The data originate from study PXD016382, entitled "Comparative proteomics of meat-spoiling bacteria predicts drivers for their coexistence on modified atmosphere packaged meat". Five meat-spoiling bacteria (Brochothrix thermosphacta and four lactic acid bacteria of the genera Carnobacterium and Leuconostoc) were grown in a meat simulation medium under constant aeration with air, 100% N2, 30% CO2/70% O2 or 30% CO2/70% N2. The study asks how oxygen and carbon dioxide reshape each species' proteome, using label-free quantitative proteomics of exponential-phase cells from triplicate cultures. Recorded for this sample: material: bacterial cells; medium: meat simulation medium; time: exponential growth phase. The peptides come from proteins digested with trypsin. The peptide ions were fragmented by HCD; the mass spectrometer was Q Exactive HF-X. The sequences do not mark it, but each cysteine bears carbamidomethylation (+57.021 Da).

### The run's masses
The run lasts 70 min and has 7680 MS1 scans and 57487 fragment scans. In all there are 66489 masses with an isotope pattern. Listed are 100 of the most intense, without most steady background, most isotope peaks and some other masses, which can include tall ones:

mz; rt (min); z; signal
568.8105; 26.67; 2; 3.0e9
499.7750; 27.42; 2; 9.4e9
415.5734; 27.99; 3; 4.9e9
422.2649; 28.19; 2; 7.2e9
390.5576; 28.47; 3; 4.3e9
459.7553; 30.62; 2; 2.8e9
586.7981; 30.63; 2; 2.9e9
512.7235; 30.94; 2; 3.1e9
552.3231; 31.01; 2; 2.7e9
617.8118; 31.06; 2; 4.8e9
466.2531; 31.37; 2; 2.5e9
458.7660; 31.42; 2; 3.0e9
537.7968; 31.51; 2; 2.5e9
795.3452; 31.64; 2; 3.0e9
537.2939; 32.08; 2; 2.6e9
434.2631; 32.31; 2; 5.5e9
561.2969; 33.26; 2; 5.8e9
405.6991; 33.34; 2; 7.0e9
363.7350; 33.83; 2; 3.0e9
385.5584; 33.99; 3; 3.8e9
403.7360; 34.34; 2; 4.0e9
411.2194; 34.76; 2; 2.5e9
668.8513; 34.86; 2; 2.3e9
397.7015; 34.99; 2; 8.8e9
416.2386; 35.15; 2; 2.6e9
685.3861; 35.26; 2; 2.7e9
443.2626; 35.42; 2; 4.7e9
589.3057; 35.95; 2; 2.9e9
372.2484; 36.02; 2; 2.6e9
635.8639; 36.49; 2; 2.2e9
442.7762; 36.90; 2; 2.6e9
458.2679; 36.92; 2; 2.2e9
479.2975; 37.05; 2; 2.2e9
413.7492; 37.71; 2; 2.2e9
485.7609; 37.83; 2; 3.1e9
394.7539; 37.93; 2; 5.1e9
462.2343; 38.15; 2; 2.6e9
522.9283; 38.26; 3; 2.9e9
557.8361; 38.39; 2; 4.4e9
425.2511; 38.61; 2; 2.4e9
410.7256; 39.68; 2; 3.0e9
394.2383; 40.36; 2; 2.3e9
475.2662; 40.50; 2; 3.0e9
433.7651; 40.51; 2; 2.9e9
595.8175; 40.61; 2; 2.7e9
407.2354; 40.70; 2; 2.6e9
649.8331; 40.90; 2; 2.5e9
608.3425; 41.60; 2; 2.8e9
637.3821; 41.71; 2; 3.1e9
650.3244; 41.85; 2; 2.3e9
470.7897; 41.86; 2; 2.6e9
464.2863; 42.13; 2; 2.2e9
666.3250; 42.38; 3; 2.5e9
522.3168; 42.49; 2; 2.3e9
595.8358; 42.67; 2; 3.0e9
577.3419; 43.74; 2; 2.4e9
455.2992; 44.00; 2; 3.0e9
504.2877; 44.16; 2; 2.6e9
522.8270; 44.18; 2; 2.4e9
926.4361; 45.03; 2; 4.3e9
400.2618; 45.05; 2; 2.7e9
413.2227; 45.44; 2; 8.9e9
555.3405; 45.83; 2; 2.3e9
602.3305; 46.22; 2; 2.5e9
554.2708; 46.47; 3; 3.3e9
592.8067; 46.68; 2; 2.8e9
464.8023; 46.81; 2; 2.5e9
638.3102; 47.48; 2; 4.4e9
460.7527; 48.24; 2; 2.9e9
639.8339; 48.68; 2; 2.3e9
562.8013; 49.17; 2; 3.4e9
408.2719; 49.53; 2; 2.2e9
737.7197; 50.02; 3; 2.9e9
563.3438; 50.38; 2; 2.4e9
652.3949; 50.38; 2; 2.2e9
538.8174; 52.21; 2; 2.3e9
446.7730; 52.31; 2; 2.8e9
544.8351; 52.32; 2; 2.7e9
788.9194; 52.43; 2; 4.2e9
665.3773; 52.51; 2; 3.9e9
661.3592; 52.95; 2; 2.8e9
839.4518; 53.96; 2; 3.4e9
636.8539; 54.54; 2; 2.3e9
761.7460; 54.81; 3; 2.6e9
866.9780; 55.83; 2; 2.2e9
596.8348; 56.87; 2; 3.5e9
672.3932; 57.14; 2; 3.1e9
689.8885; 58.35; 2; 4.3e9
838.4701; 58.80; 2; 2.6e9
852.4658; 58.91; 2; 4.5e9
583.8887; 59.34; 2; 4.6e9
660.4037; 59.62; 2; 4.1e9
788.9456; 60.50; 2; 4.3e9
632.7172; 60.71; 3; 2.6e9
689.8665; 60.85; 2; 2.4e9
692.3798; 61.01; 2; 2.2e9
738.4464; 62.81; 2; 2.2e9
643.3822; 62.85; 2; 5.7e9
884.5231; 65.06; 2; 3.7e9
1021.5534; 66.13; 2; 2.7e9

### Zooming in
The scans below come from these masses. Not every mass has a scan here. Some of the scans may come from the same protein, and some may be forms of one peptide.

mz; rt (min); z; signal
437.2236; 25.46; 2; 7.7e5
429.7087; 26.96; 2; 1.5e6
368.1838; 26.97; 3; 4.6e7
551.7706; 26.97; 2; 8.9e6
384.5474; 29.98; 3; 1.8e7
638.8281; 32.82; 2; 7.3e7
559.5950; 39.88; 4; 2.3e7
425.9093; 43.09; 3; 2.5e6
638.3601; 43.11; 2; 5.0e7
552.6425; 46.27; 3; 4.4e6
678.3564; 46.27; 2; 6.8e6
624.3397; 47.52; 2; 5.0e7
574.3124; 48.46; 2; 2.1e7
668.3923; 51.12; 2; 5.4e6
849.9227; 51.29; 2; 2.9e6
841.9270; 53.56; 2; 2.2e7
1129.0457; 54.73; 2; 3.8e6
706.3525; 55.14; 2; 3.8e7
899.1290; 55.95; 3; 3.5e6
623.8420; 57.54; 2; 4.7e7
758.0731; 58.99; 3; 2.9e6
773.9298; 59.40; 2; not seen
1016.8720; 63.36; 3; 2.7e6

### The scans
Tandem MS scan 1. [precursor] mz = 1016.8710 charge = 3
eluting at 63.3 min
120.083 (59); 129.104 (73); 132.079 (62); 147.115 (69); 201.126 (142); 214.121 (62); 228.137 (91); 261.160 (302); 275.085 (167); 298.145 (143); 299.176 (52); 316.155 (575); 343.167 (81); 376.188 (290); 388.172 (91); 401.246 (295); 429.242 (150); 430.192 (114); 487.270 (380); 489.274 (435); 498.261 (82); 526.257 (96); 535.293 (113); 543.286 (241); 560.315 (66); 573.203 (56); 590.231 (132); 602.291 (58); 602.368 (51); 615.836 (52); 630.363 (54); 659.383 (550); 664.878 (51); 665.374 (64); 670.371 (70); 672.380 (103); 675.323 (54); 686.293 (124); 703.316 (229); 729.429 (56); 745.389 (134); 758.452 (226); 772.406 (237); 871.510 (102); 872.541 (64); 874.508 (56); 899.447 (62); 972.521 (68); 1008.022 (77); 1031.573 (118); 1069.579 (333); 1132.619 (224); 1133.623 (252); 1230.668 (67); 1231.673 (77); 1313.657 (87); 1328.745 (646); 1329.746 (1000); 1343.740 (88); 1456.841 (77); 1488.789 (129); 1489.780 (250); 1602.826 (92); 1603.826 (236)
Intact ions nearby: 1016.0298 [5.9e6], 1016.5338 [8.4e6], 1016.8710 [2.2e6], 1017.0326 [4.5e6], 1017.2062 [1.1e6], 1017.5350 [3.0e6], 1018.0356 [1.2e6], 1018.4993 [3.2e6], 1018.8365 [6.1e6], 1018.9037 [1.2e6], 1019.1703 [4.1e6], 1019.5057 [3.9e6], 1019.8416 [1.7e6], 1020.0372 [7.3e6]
First choice: VNIGAALIHDPEIIFMDEPTVGIDPQSR isolated at M+1
Confidence in the match: 90%
From: ABC transporter ATP-binding protein (CNY62_09910, A0A1D2LNZ3)
Identified fragments: {"120.083": "imm(F)", "214.121": "b2", "487.270": "y4", "535.293": "y10^2+", "602.291": "y5", "615.836": "b12^2+", "672.380": "b13^2+", "772.406": "y7", "972.521": "y9", "1069.579": "y10", "1230.668": "b12", "1231.673": "b12 isotope", "1313.657": "y12", "1343.740": "b13", "1456.841": "b14"}

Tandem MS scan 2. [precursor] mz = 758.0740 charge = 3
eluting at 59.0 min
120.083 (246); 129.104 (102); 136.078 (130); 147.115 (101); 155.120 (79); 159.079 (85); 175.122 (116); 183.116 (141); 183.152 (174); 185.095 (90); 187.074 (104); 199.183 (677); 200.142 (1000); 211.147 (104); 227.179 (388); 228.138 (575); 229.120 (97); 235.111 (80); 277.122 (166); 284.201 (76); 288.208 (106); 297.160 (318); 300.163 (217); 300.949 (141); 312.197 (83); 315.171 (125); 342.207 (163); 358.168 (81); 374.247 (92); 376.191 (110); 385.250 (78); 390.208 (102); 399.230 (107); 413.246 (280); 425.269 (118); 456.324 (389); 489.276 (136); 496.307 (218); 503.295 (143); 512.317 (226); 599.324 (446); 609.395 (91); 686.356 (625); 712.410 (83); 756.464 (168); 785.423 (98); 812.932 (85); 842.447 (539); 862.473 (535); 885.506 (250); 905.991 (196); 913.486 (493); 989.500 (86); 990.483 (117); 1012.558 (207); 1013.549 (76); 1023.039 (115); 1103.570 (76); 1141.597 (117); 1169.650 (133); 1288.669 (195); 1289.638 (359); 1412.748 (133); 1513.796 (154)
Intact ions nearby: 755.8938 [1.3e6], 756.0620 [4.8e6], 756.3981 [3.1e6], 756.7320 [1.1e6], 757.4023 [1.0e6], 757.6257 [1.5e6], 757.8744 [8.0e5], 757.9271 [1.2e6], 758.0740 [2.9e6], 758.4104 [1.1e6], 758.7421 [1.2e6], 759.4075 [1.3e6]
First choice: NLSFSPITGGEGNIEFIAHLR
Confidence in the match: 99%
From: Putative 2'-O-ribose RNA methyltransferase (yqxC, A0A1D2JWQ7)
Identified fragments: {"120.083": "imm(F)", "175.122": "y1", "200.142": "a2", "228.138": "b2", "288.208": "y2", "297.160": "b3-H2O", "312.197": "internal-PIT", "315.171": "b3", "390.208": "internal-IEF", "399.230": "internal-SPIT", "425.269": "y3", "496.307": "y4", "609.395": "y5", "756.464": "y6", "842.447": "b8-H2O", "862.473": "y16^2+", "885.506": "y7", "905.991": "y17^2+", "1023.039": "y19^2+", "1169.650": "y10", "1412.748": "y13", "1513.796": "y14"}
Probable second peptide in the scan: ILFEVAGVPEDVAR [z=2] - b2 227.179, b3 374.247, b4 503.295, y6 686.356, y7 785.423, y9 913.486, y10 1012.558, y11 1141.597, y12 1288.669

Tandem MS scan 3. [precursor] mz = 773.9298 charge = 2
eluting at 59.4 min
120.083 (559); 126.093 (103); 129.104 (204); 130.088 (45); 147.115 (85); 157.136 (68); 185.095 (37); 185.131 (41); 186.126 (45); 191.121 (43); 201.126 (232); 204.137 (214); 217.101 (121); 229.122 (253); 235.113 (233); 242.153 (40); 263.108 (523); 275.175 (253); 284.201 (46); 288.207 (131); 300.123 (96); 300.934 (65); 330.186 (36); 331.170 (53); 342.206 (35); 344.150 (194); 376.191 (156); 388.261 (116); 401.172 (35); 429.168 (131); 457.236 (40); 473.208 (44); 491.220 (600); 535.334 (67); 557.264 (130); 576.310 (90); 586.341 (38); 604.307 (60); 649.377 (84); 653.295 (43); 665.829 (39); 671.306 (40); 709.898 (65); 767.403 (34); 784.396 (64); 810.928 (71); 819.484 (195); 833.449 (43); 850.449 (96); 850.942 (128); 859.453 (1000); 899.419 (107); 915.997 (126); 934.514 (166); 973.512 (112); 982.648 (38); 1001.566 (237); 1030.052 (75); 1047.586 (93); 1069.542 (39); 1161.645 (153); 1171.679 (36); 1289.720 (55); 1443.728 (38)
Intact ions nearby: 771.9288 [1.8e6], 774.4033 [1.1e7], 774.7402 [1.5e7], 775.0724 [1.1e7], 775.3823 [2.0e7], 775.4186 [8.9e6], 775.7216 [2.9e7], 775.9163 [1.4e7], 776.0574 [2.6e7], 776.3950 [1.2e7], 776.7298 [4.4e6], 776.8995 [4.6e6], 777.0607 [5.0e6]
First choice: no confident match

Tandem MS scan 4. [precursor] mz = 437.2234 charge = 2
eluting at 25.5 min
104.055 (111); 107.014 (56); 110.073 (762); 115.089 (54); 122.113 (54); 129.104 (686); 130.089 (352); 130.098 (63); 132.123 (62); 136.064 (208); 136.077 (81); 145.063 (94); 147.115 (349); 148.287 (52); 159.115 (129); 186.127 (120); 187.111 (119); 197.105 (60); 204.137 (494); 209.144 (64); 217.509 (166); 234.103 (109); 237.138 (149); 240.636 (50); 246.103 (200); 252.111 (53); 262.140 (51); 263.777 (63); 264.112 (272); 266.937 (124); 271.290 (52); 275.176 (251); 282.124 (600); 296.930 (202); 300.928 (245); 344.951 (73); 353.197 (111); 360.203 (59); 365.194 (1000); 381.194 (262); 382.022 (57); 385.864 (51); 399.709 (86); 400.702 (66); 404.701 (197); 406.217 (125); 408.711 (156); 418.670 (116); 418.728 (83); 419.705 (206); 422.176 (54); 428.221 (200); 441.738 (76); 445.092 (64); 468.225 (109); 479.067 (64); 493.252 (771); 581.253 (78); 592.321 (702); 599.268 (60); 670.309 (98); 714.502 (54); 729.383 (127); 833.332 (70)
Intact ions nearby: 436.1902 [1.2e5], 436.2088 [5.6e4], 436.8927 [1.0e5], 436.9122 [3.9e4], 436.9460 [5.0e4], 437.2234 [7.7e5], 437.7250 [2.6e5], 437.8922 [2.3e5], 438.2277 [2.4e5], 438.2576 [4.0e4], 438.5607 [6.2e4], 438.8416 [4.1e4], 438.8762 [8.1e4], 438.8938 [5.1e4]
First choice: GSHVSMAGK
Confidence in the match: 99%
From: Probable endonuclease 4 (nfo, A0A1D2KD27)
Identified fragments: {"104.055": "imm(M)", "110.073": "imm(H)", "129.104": "y1-H2O", "130.089": "y1-NH3", "145.063": "b2", "147.115": "y1", "186.127": "y2-H2O", "187.111": "y2-NH3", "204.137": "y2", "209.144": "internal-HV-CO", "237.138": "internal-HV", "264.112": "b3-H2O", "275.176": "y3", "282.124": "b3", "353.197": "a4", "365.194": "y7^2+", "381.194": "b4", "399.709": "y8-H2O^2+", "406.217": "y4", "408.711": "y8^2+", "428.221": "prec-H2O^2+", "468.225": "b5", "493.252": "y5", "581.253": "b6-H2O", "592.321": "y6", "599.268": "b6", "670.309": "b7", "729.383": "y7"}

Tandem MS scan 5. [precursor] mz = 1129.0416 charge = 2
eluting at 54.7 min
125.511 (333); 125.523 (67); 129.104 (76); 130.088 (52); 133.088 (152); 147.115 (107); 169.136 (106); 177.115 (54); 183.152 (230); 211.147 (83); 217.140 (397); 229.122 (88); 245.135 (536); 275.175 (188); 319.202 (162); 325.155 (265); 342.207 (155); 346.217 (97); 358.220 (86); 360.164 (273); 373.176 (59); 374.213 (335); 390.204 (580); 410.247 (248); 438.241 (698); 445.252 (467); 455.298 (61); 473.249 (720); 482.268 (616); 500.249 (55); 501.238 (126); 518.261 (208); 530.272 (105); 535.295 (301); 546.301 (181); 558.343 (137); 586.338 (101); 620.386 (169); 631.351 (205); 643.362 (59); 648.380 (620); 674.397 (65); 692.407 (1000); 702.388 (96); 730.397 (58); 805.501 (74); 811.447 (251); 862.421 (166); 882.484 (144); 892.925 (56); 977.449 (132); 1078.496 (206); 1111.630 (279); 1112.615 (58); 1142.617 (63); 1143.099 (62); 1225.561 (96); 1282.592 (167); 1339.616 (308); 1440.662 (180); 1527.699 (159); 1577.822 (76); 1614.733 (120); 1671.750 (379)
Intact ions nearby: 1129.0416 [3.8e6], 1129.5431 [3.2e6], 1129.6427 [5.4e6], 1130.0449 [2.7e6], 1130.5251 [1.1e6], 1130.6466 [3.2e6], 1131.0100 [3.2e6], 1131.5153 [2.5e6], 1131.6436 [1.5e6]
First choice: IMLDIGSSTGGFTDCALQN(+0.98)GAK
Confidence in the match: 99%
From: Putative 2'-O-ribose RNA methyltransferase (yqxC, A0A1D2JWQ7)
Identified fragments: {"129.104": "y1-H2O", "130.088": "y1-NH3", "147.115": "y1", "217.140": "a2", "245.135": "b2", "275.175": "y3", "342.207": "internal-LDI", "358.220": "b3", "360.164": "internal-MLD", "373.176": "y4-NH3", "390.204": "y4", "445.252": "a4", "473.249": "b4", "501.238": "y5-NH3", "518.261": "y5", "558.343": "a5", "586.338": "b5", "631.351": "y6", "643.362": "b6", "702.388": "y7", "730.397": "b7", "862.421": "y8", "892.925": "y18^2+", "977.449": "y9", "1078.496": "y10", "1225.561": "y11", "1282.592": "y12", "1339.616": "y13", "1440.662": "y14", "1527.699": "y15", "1614.733": "y16", "1671.750": "y17"}

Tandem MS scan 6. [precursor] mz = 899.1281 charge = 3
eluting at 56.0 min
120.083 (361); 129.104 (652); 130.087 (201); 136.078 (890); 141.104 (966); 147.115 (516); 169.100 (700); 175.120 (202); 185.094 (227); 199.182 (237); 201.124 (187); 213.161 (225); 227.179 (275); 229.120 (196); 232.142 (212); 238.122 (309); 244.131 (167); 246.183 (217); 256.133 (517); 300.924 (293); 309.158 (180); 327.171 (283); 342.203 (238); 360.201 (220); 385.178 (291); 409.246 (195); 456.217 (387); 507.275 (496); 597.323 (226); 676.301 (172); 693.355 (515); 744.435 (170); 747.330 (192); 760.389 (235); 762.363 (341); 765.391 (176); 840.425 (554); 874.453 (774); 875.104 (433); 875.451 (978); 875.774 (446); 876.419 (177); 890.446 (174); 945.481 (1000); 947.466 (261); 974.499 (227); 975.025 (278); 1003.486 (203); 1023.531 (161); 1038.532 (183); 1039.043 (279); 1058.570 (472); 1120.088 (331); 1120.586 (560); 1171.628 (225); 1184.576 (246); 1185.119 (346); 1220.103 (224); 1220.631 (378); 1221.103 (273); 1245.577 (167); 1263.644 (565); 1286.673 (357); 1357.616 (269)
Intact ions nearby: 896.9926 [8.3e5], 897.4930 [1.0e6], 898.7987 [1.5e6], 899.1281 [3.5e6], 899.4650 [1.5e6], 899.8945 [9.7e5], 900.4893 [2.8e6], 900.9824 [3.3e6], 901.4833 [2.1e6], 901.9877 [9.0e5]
First choice: APSAEYQTVFADKDLLANYSTYVK isolated at M+1
Confidence in the match: 99%
From: histidine kinase (CNY62_09105, A0A1D2LXH6)
Identified fragments: {"120.083": "imm(F)", "129.104": "y1-H2O", "130.087": "y1-NH3", "136.078": "imm(Y)", "141.104": "a2", "147.115": "y1", "169.100": "b2", "185.094": "internal-PS", "199.182": "internal-LL-CO", "201.124": "internal-TV", "227.179": "internal-LL", "229.120": "internal-DL", "238.122": "b3-H2O", "244.131": "internal-DK", "246.183": "y2", "256.133": "b3", "309.158": "b4-H2O", "327.171": "b4", "342.203": "internal-DLL", "385.178": "internal-PSAE", "409.246": "y3", "456.217": "b5", "597.323": "y5", "676.301": "internal-PSAEYQ", "747.330": "b7", "760.389": "y6", "762.363": "b14^2+", "765.391": "y13^2+", "874.453": "y15^2+", "875.104": "y23^3+", "875.451": "b16^2+", "945.481": "y8", "947.466": "b9", "974.499": "y17^2+", "1038.532": "y18^2+", "1039.043": "y18^2+ isotope", "1058.570": "y9", "1120.088": "y19^2+", "1120.586": "y19^2+ isotope", "1171.628": "y10", "1184.576": "y20^2+", "1220.103": "y21^2+", "1263.644": "y22^2+", "1286.673": "y11"}

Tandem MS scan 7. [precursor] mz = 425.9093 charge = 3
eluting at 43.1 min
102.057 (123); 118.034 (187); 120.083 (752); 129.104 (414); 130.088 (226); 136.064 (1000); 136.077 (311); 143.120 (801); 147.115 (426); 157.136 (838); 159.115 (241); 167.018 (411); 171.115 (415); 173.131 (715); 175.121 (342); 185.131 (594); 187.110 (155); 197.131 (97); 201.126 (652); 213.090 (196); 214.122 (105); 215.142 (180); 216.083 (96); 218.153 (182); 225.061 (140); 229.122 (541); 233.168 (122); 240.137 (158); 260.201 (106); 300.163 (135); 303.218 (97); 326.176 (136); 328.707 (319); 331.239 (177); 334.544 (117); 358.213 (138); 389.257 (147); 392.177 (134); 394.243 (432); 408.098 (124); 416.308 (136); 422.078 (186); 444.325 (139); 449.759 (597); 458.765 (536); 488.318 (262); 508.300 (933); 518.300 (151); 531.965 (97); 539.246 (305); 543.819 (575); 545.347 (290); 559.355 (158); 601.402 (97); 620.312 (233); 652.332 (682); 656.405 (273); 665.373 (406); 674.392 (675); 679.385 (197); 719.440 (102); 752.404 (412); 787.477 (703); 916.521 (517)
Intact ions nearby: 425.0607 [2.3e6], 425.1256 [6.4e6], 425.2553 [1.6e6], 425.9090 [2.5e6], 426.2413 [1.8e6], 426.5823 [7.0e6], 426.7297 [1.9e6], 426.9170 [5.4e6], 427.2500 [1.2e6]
First choice: KQTFDPDILAK
Confidence in the match: 99%
From: Probable endonuclease 4 (nfo, A0A1D2KD27)
Identified fragments: {"120.083": "imm(F)", "129.104": "y1-H2O", "130.088": "y1-NH3", "147.115": "y1", "201.126": "y2-NH3", "218.153": "y2", "240.137": "b2-NH3", "328.707": "y6^2+", "331.239": "y3", "358.213": "b3", "444.325": "y4", "559.355": "y5", "620.312": "b5", "656.405": "y6"}

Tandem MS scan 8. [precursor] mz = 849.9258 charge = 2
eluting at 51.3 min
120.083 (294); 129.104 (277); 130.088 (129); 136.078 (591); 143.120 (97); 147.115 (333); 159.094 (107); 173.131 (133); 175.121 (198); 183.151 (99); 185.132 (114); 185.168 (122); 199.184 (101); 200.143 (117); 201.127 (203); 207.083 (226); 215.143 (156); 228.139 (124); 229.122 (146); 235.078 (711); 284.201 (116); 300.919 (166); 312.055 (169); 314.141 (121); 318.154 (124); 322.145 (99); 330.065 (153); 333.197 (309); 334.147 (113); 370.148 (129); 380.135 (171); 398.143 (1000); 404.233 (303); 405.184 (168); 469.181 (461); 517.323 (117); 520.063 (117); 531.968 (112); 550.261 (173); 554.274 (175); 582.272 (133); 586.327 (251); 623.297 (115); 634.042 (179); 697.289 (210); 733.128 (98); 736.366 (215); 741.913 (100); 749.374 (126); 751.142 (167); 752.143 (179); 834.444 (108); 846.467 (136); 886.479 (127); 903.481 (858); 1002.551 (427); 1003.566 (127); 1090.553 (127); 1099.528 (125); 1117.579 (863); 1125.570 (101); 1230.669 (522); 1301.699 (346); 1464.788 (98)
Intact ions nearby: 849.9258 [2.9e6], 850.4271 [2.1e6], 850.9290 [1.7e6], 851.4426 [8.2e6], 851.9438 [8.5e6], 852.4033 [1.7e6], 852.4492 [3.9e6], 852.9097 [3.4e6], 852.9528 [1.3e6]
First choice: M(+15.99)SYALDVGSNQLAWK
Confidence in the match: 99%
From: Putative 2'-O-ribose RNA methyltransferase (yqxC, A0A1D2JWQ7)
Identified fragments: {"129.104": "y1-H2O", "130.088": "y1-NH3", "136.078": "imm(Y)", "147.115": "y1", "159.094": "imm(W)", "185.132": "internal-AL", "201.127": "internal-LD-CO", "207.083": "a2", "229.122": "internal-LD", "235.078": "b2", "322.145": "internal-SYA", "333.197": "y2", "334.147": "b3-CH4SO", "370.148": "a3", "380.135": "b3-H2O", "398.143": "b3", "404.233": "y3", "405.184": "b4-CH4SO", "469.181": "b4", "517.323": "y4", "554.274": "a5", "582.272": "b5", "697.289": "b6", "903.481": "y8", "1002.551": "y9", "1117.579": "y10", "1230.669": "y11", "1301.699": "y12"}

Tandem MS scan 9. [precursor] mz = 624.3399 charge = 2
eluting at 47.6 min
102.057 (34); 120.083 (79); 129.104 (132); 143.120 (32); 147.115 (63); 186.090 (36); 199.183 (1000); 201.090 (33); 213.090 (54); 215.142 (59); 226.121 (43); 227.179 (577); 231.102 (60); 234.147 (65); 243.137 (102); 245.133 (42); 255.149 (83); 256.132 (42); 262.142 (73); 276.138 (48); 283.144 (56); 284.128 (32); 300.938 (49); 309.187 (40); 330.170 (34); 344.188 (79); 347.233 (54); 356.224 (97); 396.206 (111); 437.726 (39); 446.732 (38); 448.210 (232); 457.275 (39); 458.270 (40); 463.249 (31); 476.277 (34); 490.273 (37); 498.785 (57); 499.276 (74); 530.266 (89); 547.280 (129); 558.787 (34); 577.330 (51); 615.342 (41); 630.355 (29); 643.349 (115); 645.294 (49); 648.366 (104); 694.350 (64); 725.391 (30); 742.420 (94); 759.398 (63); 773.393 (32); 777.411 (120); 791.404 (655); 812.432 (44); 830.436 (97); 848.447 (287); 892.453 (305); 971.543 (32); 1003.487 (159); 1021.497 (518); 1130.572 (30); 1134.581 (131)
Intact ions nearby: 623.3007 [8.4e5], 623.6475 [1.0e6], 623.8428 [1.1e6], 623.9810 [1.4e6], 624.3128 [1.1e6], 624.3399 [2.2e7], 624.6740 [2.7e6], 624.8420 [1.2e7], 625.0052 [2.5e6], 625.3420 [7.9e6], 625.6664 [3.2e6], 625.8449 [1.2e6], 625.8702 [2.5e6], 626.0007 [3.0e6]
First choice: ILETPFVGEDK
Confidence in the match: 99%
From: Probable endonuclease 4 (nfo, A0A1D2KD27)
Identified fragments: {"102.057": "imm(E)", "120.083": "imm(F)", "129.104": "y1-H2O", "147.115": "y1", "199.183": "a2", "213.090": "internal-ET-H2O", "215.142": "internal-LE-CO", "227.179": "b2", "231.102": "internal-ET", "243.137": "internal-LE", "245.133": "internal-PF", "262.142": "y2", "344.188": "internal-LET", "356.224": "b3", "396.206": "y7^2+", "437.726": "y8-H2O^2+", "446.732": "y8^2+", "448.210": "y4", "457.275": "b4", "530.266": "internal-PFVGE", "547.280": "y5", "558.787": "y10-H2O^2+", "645.294": "internal-PFVGED", "694.350": "y6", "773.393": "y7-H2O", "791.404": "y7", "892.453": "y8", "1003.487": "y9-H2O", "1021.497": "y9", "1134.581": "y10"}

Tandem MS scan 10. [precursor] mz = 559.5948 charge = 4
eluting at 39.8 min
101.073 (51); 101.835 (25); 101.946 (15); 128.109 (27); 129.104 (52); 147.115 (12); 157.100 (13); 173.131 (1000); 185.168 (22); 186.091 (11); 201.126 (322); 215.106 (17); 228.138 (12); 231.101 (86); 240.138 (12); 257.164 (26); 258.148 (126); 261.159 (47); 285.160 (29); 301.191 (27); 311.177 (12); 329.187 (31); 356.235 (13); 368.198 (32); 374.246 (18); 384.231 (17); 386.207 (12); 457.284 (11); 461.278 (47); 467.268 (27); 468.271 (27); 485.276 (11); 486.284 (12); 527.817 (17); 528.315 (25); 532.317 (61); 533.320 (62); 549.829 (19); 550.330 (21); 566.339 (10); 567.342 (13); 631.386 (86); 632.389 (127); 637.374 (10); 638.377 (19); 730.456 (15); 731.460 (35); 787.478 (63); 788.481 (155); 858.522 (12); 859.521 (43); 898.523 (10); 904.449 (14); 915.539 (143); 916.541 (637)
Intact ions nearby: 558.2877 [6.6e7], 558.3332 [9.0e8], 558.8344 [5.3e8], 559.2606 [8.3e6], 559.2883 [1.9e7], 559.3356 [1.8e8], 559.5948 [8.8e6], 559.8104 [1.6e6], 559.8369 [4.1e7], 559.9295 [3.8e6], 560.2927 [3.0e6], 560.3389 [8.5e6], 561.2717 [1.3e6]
First choice: no reliable match

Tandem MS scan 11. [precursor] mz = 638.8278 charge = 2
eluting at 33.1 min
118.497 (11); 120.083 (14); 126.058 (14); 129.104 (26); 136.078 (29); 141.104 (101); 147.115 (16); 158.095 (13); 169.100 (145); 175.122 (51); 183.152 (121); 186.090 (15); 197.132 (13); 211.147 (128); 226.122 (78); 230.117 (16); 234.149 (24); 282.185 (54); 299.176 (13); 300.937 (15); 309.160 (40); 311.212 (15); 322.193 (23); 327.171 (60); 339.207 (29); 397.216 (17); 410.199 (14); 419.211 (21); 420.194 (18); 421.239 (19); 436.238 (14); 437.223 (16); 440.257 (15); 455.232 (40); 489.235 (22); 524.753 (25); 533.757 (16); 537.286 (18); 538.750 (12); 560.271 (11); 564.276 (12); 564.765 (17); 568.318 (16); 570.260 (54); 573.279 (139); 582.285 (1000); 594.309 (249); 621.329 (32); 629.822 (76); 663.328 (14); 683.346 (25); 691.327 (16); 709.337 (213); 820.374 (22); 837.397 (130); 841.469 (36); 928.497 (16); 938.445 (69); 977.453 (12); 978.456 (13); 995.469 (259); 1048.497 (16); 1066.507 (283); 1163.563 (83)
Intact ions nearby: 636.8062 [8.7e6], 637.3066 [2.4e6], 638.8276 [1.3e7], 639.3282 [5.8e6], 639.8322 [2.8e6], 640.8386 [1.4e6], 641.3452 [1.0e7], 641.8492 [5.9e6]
First choice: QGYSPEQQALR
Confidence in the match: 65%
Competing matches: PQLTYTPDWR - 20%
The evidence is split between these peptides.
From: Cell division protein FtsL (ftsL, A0A1D2K7C5), if the peptide is right
Identified fragments (top candidate): {"136.078": "imm(Y)", "158.095": "a2", "175.122": "y1", "186.090": "b2", "629.822": "prec-H2O^2+", "841.469": "y7", "928.497": "y8"}

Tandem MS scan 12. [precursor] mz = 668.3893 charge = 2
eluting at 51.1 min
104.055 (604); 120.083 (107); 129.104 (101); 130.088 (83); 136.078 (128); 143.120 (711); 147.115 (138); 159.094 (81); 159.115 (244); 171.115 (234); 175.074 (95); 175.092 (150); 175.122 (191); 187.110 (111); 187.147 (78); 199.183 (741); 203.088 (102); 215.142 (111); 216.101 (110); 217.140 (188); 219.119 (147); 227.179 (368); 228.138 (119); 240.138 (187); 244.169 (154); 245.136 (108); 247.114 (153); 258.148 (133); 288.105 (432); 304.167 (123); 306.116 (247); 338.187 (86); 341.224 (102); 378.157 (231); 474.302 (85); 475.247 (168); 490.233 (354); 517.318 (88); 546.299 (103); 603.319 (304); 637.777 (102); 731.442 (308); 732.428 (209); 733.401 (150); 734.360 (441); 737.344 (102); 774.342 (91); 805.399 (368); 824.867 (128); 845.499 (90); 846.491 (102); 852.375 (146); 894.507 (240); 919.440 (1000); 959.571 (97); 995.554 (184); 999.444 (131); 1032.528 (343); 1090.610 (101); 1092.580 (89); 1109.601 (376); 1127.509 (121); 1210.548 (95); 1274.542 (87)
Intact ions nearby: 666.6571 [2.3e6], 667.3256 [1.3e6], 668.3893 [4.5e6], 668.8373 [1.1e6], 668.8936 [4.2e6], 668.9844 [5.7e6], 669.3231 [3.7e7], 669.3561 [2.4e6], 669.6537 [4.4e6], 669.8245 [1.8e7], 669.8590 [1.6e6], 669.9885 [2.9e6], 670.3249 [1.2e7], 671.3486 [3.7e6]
First choice: ILNTYSAVDLVK
Confidence in the match: 90%
From: ABC transporter ATP-binding protein (CNY62_09910, A0A1D2LNZ3)
Identified fragments: {"129.104": "y1-H2O", "130.088": "y1-NH3", "136.078": "imm(Y)", "147.115": "y1", "199.183": "a2", "227.179": "b2", "341.224": "b3", "474.302": "y4", "546.299": "y10-H2O^2+", "731.442": "y7", "894.507": "y8", "995.554": "y9", "1092.580": "y10-NH3", "1109.601": "y10"}
Probable second peptide in the scan: GISVTSSVM(+15.99)QFDFDHYR [z=3] - b2 171.115, y1 175.122, b3 258.148, y2 338.187, y3 475.247, y5 737.344, y6 852.375, y7 999.444, y8 1127.509, y9 1274.542

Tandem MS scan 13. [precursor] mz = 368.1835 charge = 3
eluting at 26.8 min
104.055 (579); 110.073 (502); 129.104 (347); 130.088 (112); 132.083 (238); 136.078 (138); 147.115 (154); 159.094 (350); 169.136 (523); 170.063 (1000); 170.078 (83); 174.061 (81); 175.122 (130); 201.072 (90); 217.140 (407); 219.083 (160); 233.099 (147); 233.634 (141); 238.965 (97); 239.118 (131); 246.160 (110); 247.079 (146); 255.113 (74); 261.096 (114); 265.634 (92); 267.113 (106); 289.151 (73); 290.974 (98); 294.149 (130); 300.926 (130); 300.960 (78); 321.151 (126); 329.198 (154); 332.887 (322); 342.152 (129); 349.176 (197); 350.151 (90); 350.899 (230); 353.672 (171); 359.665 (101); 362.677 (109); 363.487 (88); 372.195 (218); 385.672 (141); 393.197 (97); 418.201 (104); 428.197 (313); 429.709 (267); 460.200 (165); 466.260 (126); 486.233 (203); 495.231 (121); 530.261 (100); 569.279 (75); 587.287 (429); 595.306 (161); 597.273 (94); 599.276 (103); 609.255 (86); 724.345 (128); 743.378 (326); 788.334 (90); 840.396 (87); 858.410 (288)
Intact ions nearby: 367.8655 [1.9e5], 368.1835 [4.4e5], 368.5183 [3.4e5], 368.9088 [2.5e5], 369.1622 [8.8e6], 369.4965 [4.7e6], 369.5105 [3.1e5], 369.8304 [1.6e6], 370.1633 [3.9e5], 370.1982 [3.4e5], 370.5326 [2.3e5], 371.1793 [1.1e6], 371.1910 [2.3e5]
First choice: IMDGVTHSDK
Confidence in the match: 99%
From: Probable endonuclease 4 (nfo, A0A1D2KD27)
Identified fragments: {"104.055": "imm(M)", "110.073": "imm(H)", "129.104": "y1-H2O", "130.088": "y1-NH3", "147.115": "y1", "217.140": "a2", "294.149": "y5^2+", "342.152": "b3-H2O", "349.176": "y3", "372.195": "y7^2+", "429.709": "y8^2+", "486.233": "y4", "495.231": "y9^2+", "569.279": "y5-H2O", "587.287": "y5", "743.378": "y7", "840.396": "y8-H2O", "858.410": "y8"}

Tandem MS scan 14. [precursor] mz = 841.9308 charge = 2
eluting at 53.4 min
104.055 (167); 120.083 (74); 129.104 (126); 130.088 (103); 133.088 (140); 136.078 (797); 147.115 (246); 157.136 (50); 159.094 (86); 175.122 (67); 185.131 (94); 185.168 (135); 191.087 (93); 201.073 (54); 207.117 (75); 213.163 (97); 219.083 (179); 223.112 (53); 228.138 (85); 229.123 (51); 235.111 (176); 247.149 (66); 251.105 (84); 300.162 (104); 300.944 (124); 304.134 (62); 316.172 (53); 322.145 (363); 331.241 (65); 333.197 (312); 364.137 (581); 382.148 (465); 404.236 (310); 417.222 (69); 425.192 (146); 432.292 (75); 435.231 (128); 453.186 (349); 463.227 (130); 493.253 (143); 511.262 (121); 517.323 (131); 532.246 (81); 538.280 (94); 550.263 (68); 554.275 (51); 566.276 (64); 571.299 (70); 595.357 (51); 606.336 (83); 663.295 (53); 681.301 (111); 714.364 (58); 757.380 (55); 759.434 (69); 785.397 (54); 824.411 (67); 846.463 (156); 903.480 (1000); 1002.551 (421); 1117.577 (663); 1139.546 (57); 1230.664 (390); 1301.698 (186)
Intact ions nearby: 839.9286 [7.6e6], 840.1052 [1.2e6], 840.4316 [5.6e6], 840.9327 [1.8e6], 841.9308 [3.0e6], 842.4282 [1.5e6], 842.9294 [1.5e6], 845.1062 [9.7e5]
Compared with scan 8, this peptide measures about 15.99 Da lighter. Shared peaks include scan 8's y2, y3, y4, y8, y9, y10, y11 and y12. Moved by the same mass: that scan's b2 to 219.083, b3 to 382.148, b4 to 453.186, b5 to 566.276, b6 to 681.301.
First choice: MSYALDVGSNQLAWK
Confidence in the match: 99%
From: Putative 2'-O-ribose RNA methyltransferase (yqxC, A0A1D2JWQ7)
Identified fragments: {"104.055": "imm(M)", "129.104": "y1-H2O", "130.088": "y1-NH3", "136.078": "imm(Y)", "147.115": "y1", "157.136": "internal-AL-CO", "159.094": "imm(W)", "185.131": "internal-AL", "191.087": "a2", "201.073": "b2-H2O", "207.117": "internal-YA-CO", "219.083": "b2", "223.112": "internal-SY-CO", "229.123": "internal-LD", "235.111": "internal-YA", "251.105": "internal-SY", "300.162": "internal-ALD", "304.134": "internal-SYA-H2O", "316.172": "y2-NH3", "322.145": "internal-SYA", "333.197": "y2", "364.137": "b3-H2O", "382.148": "b3", "404.236": "y3", "425.192": "a4", "435.231": "internal-SYAL", "453.186": "b4", "463.227": "internal-YALD", "517.323": "y4", "538.280": "a5", "566.276": "b5", "663.295": "b6-H2O", "681.301": "b6", "846.463": "y7", "903.480": "y8", "1002.551": "y9", "1117.577": "y10", "1230.664": "y11", "1301.698": "y12"}

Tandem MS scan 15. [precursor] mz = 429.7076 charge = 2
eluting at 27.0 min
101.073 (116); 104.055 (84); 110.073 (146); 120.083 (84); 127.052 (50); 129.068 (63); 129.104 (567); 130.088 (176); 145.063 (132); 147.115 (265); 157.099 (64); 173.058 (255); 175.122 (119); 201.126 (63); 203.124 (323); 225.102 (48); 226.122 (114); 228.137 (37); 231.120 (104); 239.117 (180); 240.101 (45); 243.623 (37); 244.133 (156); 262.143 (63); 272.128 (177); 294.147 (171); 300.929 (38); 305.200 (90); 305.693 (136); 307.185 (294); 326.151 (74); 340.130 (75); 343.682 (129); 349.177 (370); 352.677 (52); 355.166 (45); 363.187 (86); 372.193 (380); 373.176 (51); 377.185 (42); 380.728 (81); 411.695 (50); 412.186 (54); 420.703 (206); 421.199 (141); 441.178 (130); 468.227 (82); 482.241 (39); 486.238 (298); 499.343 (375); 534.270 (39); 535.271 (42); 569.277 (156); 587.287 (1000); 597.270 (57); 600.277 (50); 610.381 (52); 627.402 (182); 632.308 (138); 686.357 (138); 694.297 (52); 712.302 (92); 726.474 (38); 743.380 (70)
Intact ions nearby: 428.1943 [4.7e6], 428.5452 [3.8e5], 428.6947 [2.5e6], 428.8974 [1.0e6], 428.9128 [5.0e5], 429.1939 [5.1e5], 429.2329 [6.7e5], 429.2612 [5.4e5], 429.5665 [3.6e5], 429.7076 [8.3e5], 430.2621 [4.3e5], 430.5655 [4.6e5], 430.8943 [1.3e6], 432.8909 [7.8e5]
Relative to scan 13, the neutral mass is about 244.13 Da lighter. The two peak together, so the shorter may have broken off the longer in the ion source. Recurring here: scan 13's y1, y3, y4, y5, y5^2+, y7 and y7^2+.
First choice: DGVTHSDK
Confidence in the match: 99%
From: Probable endonuclease 4 (nfo, A0A1D2KD27)
Identified fragments: {"110.073": "imm(H)", "129.104": "y1-H2O", "130.088": "y1-NH3", "145.063": "a2", "147.115": "y1", "157.099": "internal-GV", "173.058": "b2", "201.126": "internal-VT", "225.102": "internal-HS", "239.117": "internal-TH", "243.623": "y4^2+", "244.133": "a3", "262.143": "y2", "272.128": "b3", "294.147": "y5^2+", "326.151": "internal-THS", "340.130": "internal-HSD", "343.682": "y6^2+", "349.177": "y3", "355.166": "b4-H2O", "363.187": "y7-H2O^2+", "372.193": "y7^2+", "373.176": "b4", "420.703": "prec-H2O^2+", "441.178": "internal-THSD", "468.227": "y4-H2O", "486.238": "y4", "569.277": "y5-H2O", "587.287": "y5", "597.270": "b6", "686.357": "y6", "712.302": "b7", "743.380": "y7"}

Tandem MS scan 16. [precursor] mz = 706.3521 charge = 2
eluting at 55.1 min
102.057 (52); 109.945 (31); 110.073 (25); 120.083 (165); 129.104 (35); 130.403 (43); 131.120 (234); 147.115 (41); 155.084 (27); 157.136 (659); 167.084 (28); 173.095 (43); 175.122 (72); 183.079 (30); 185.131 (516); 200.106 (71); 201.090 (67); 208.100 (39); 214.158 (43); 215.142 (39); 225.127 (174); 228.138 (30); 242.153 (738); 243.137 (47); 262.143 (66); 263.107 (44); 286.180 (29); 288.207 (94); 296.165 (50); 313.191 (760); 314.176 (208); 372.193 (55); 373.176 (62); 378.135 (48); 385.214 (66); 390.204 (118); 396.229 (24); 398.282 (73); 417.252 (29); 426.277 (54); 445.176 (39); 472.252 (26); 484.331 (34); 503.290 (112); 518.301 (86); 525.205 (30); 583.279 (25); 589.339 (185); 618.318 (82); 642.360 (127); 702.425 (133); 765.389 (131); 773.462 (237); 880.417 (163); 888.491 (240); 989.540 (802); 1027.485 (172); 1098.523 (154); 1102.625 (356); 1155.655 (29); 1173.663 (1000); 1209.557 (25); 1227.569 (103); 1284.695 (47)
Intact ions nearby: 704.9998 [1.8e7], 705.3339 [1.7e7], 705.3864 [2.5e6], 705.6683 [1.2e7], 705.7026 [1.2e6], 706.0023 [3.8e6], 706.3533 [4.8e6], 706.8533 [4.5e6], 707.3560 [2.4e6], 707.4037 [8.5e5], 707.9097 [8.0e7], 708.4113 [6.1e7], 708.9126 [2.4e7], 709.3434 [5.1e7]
First choice: ALEAFDFDIQDK
Confidence in the match: 99%
From: Putative 2'-O-ribose RNA methyltransferase (yqxC, A0A1D2JWQ7)
Identified fragments: {"102.057": "imm(E)", "120.083": "imm(F)", "129.104": "y1-H2O", "147.115": "y1", "157.136": "a2", "185.131": "b2", "262.143": "y2", "286.180": "a3", "296.165": "b3-H2O", "314.176": "b3", "372.193": "y3-H2O", "373.176": "y3-NH3", "378.135": "internal-DFD", "385.214": "b4", "390.204": "y3", "503.290": "y4", "525.205": "internal-FDFD", "618.318": "y5", "765.389": "y6", "880.417": "y7", "1027.485": "y8", "1098.523": "y9", "1209.557": "y10-H2O", "1227.569": "y10"}

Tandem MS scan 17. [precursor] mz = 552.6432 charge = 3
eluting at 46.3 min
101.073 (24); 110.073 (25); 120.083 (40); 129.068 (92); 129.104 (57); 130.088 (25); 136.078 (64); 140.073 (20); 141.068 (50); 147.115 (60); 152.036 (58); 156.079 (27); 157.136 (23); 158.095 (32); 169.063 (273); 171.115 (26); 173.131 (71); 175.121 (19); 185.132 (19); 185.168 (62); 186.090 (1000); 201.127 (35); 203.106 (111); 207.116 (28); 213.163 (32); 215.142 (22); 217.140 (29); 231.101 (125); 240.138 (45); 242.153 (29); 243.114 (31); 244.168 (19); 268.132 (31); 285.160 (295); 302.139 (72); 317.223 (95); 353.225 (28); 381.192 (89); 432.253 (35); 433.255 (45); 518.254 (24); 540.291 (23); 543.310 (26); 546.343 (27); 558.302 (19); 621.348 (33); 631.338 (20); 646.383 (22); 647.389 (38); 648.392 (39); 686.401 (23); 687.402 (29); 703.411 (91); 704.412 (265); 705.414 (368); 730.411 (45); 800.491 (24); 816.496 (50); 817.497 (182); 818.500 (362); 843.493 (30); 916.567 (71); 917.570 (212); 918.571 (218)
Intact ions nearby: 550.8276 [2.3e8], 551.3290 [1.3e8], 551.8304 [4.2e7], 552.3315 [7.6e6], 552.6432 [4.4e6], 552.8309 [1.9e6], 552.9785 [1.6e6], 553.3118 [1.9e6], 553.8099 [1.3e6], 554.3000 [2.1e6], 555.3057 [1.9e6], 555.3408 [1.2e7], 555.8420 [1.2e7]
First choice: TEALGVNQIVLHPGAH
Confidence in the match: 90%
From: Probable endonuclease 4 (nfo, A0A1D2KD27)
Identified fragments: {"101.073": "imm(Q)", "110.073": "imm(H)", "156.079": "y1", "203.106": "a2", "231.101": "b2", "302.139": "b3", "381.192": "y4", "518.254": "y5", "543.310": "y10^2+", "621.348": "y12^2+", "631.338": "y6", "730.411": "y7", "843.493": "y8"}

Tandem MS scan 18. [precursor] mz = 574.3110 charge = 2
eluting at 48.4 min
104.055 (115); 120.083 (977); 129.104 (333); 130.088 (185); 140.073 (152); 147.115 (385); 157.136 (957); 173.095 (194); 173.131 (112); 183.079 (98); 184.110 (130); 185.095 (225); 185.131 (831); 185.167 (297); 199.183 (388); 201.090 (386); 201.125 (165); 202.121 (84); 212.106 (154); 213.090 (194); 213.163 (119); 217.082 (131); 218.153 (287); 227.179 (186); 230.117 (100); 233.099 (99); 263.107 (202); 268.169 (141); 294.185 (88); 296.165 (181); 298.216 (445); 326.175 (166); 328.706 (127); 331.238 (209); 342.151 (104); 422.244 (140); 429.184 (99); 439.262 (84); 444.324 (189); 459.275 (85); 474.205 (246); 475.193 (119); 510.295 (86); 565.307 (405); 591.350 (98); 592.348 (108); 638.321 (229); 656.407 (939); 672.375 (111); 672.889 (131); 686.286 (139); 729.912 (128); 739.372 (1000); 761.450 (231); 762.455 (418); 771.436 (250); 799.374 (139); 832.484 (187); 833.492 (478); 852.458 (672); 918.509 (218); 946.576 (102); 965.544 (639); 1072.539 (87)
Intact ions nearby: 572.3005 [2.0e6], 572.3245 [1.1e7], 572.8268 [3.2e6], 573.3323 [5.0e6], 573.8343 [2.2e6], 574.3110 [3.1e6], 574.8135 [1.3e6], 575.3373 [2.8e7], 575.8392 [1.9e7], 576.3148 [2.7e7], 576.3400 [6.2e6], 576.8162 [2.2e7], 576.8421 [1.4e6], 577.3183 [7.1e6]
Relative to scan 7, this peptide measures about 128.10 Da lighter. Shared peaks include scan 7's y1, y2, y3, y4, y6 and y6^2+. Moved by the same mass: scan 7's b3 to 230.117 (b2 here).
First choice: QTFDPDILAK
Confidence in the match: 99%
From: Probable endonuclease 4 (nfo, A0A1D2KD27)
Identified fragments: {"120.083": "imm(F)", "129.104": "y1-H2O", "130.088": "y1-NH3", "147.115": "y1", "201.125": "y2-NH3", "202.121": "a2", "212.106": "b2-H2O", "213.090": "b2-NH3", "218.153": "y2", "230.117": "b2", "298.216": "internal-ILA", "326.175": "internal-PDI", "328.706": "y6^2+", "331.238": "y3", "439.262": "internal-PDIL", "444.324": "y4", "474.205": "b4-H2O", "475.193": "b4-NH3", "565.307": "prec-H2O^2+", "656.407": "y6", "686.286": "b6-H2O", "771.436": "y7", "799.374": "b7-H2O", "918.509": "y8"}

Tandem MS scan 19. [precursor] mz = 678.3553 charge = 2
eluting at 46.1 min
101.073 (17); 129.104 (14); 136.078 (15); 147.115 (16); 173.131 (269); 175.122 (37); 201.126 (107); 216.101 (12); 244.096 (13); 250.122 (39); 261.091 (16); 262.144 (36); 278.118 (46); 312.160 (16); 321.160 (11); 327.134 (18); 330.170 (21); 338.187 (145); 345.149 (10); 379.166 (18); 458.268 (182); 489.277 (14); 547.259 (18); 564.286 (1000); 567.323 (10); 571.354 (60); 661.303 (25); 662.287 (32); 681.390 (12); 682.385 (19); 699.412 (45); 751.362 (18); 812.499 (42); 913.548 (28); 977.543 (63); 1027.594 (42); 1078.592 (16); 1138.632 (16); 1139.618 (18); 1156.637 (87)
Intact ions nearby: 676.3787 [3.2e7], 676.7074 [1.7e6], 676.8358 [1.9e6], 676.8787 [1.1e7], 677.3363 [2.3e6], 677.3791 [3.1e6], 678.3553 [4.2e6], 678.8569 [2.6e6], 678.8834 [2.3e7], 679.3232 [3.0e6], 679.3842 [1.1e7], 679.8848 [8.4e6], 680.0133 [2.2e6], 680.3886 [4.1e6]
First choice: NYTPAEIGYSLK
Confidence in the match: 90%
From: Histidinol-phosphatase (CNY62_10900, A0A1D2L3L4)
Identified fragments: {"129.104": "y1-H2O", "136.078": "imm(Y)", "147.115": "y1", "250.122": "a2", "261.091": "b2-NH3", "278.118": "b2", "379.166": "b3", "489.277": "y9^2+", "547.259": "b5", "567.323": "y5", "977.543": "y9", "1078.592": "y10"}
Probable second peptide in the scan: TVENTLQLPVDK [z=2] - b2 201.126, y2 262.144, b3 330.170, y4 458.268, y5 571.354, y6 699.412, y7 812.499, y8 913.548, y9 1027.594, y10 1156.637

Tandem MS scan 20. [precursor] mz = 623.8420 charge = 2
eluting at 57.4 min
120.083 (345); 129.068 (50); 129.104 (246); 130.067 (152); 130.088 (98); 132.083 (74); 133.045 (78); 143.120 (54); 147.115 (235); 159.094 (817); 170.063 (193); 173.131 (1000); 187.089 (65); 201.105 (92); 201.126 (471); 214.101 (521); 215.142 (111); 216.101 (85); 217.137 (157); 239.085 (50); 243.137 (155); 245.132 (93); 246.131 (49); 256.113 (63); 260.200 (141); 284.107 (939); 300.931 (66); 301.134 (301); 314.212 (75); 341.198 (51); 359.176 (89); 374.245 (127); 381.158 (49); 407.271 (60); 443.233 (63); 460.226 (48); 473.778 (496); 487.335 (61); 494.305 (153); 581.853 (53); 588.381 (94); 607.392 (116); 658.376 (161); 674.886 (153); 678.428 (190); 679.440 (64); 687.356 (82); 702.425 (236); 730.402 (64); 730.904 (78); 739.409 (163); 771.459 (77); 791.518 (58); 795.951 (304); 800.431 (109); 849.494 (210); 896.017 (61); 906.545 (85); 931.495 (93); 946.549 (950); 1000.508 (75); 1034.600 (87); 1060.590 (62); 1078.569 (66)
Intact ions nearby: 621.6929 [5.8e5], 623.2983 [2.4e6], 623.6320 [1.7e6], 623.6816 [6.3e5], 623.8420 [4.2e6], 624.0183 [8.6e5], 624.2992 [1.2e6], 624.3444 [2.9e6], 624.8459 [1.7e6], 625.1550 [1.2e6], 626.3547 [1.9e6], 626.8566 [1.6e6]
First choice: WNPFNTLNIK
Confidence in the match: 99%
From: ABC transporter permease (BTBSAS_10017, A0A1D2LYV4)
Identified fragments: {"120.083": "imm(F)", "129.104": "y1-H2O", "130.088": "y1-NH3", "147.115": "y1", "159.094": "imm(W)", "215.142": "internal-TL", "217.137": "internal-PF-CO", "245.132": "internal-PF", "260.200": "y2", "284.107": "b2-NH3", "301.134": "b2", "359.176": "internal-NPF", "374.245": "y3", "381.158": "b3-NH3", "443.233": "internal-NTLN", "460.226": "internal-PFNT", "473.778": "y8^2+", "487.335": "y4", "588.381": "y5", "687.356": "internal-PFNTLN", "702.425": "y6", "849.494": "y7", "946.549": "y8", "1060.590": "y9"}
Probable second peptide in the scan: TNGEDCLFCLGFLGHK [z=3] - b2 216.101, y3 341.198, y6 658.376, y7 771.459, y8 931.495, y9 1078.569

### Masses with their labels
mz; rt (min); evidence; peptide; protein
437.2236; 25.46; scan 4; GSHVSMAGK; nfo
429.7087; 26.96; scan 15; DGVTHSDK; nfo
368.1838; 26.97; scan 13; IMDGVTHSDK; nfo
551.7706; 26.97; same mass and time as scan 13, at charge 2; IMDGVTHSDK; nfo
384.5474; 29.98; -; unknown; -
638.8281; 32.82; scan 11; QGYSPEQQALR (uncertain); ftsL, if the peptide is right
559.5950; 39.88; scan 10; unknown; -
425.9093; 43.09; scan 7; KQTFDPDILAK; nfo
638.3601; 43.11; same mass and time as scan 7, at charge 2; KQTFDPDILAK; nfo
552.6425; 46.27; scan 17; TEALGVNQIVLHPGAH; nfo
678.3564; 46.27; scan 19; NYTPAEIGYSLK; Histidinol-phosphatase (A0A1D2L3L4)
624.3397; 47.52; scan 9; ILETPFVGEDK; nfo
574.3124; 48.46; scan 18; QTFDPDILAK; nfo
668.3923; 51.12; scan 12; ILNTYSAVDLVK; ABC transporter ATP-binding protein (A0A1D2LNZ3)
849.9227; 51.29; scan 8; M(+15.99)SYALDVGSNQLAWK; yqxC
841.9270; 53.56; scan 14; MSYALDVGSNQLAWK; yqxC
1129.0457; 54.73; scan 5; IMLDIGSSTGGFTDCALQN(+0.98)GAK; yqxC
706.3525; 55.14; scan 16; ALEAFDFDIQDK; yqxC
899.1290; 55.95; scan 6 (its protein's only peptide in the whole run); APSAEYQTVFADKDLLANYSTYVK isolated at M+1; histidine kinase (A0A1D2LXH6) (rests on one peptide)
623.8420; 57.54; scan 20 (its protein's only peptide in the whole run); WNPFNTLNIK; ABC transporter permease (A0A1D2LYV4) (rests on one peptide)
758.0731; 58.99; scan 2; NLSFSPITGGEGNIEFIAHLR; yqxC
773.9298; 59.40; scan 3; unknown; -
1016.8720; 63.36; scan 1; VNIGAALIHDPEIIFMDEPTVGIDPQSR isolated at M+1; ABC transporter ATP-binding protein (A0A1D2LNZ3)

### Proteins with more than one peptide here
- Scans 1 and 12: 2 peptides of ABC transporter ATP-binding protein (CNY62_09910, A0A1D2LNZ3). These scans cover residues 140-167 and 242-253 of its 309 residues.
- Scans 2, 5, 8, 14 and 16: 4 peptides of Putative 2'-O-ribose RNA methyltransferase (yqxC, A0A1D2JWQ7). These scans cover residues 72-120 and 224-244 of its 274 residues.
- Scans 4, 7, 9, 13, 15, 17 and 18: 7 peptides of Probable endonuclease 4 (nfo, A0A1D2KD27). These scans cover residues 5-13, 99-114, 164-173, 257-267 and 283-293 of its 297 residues.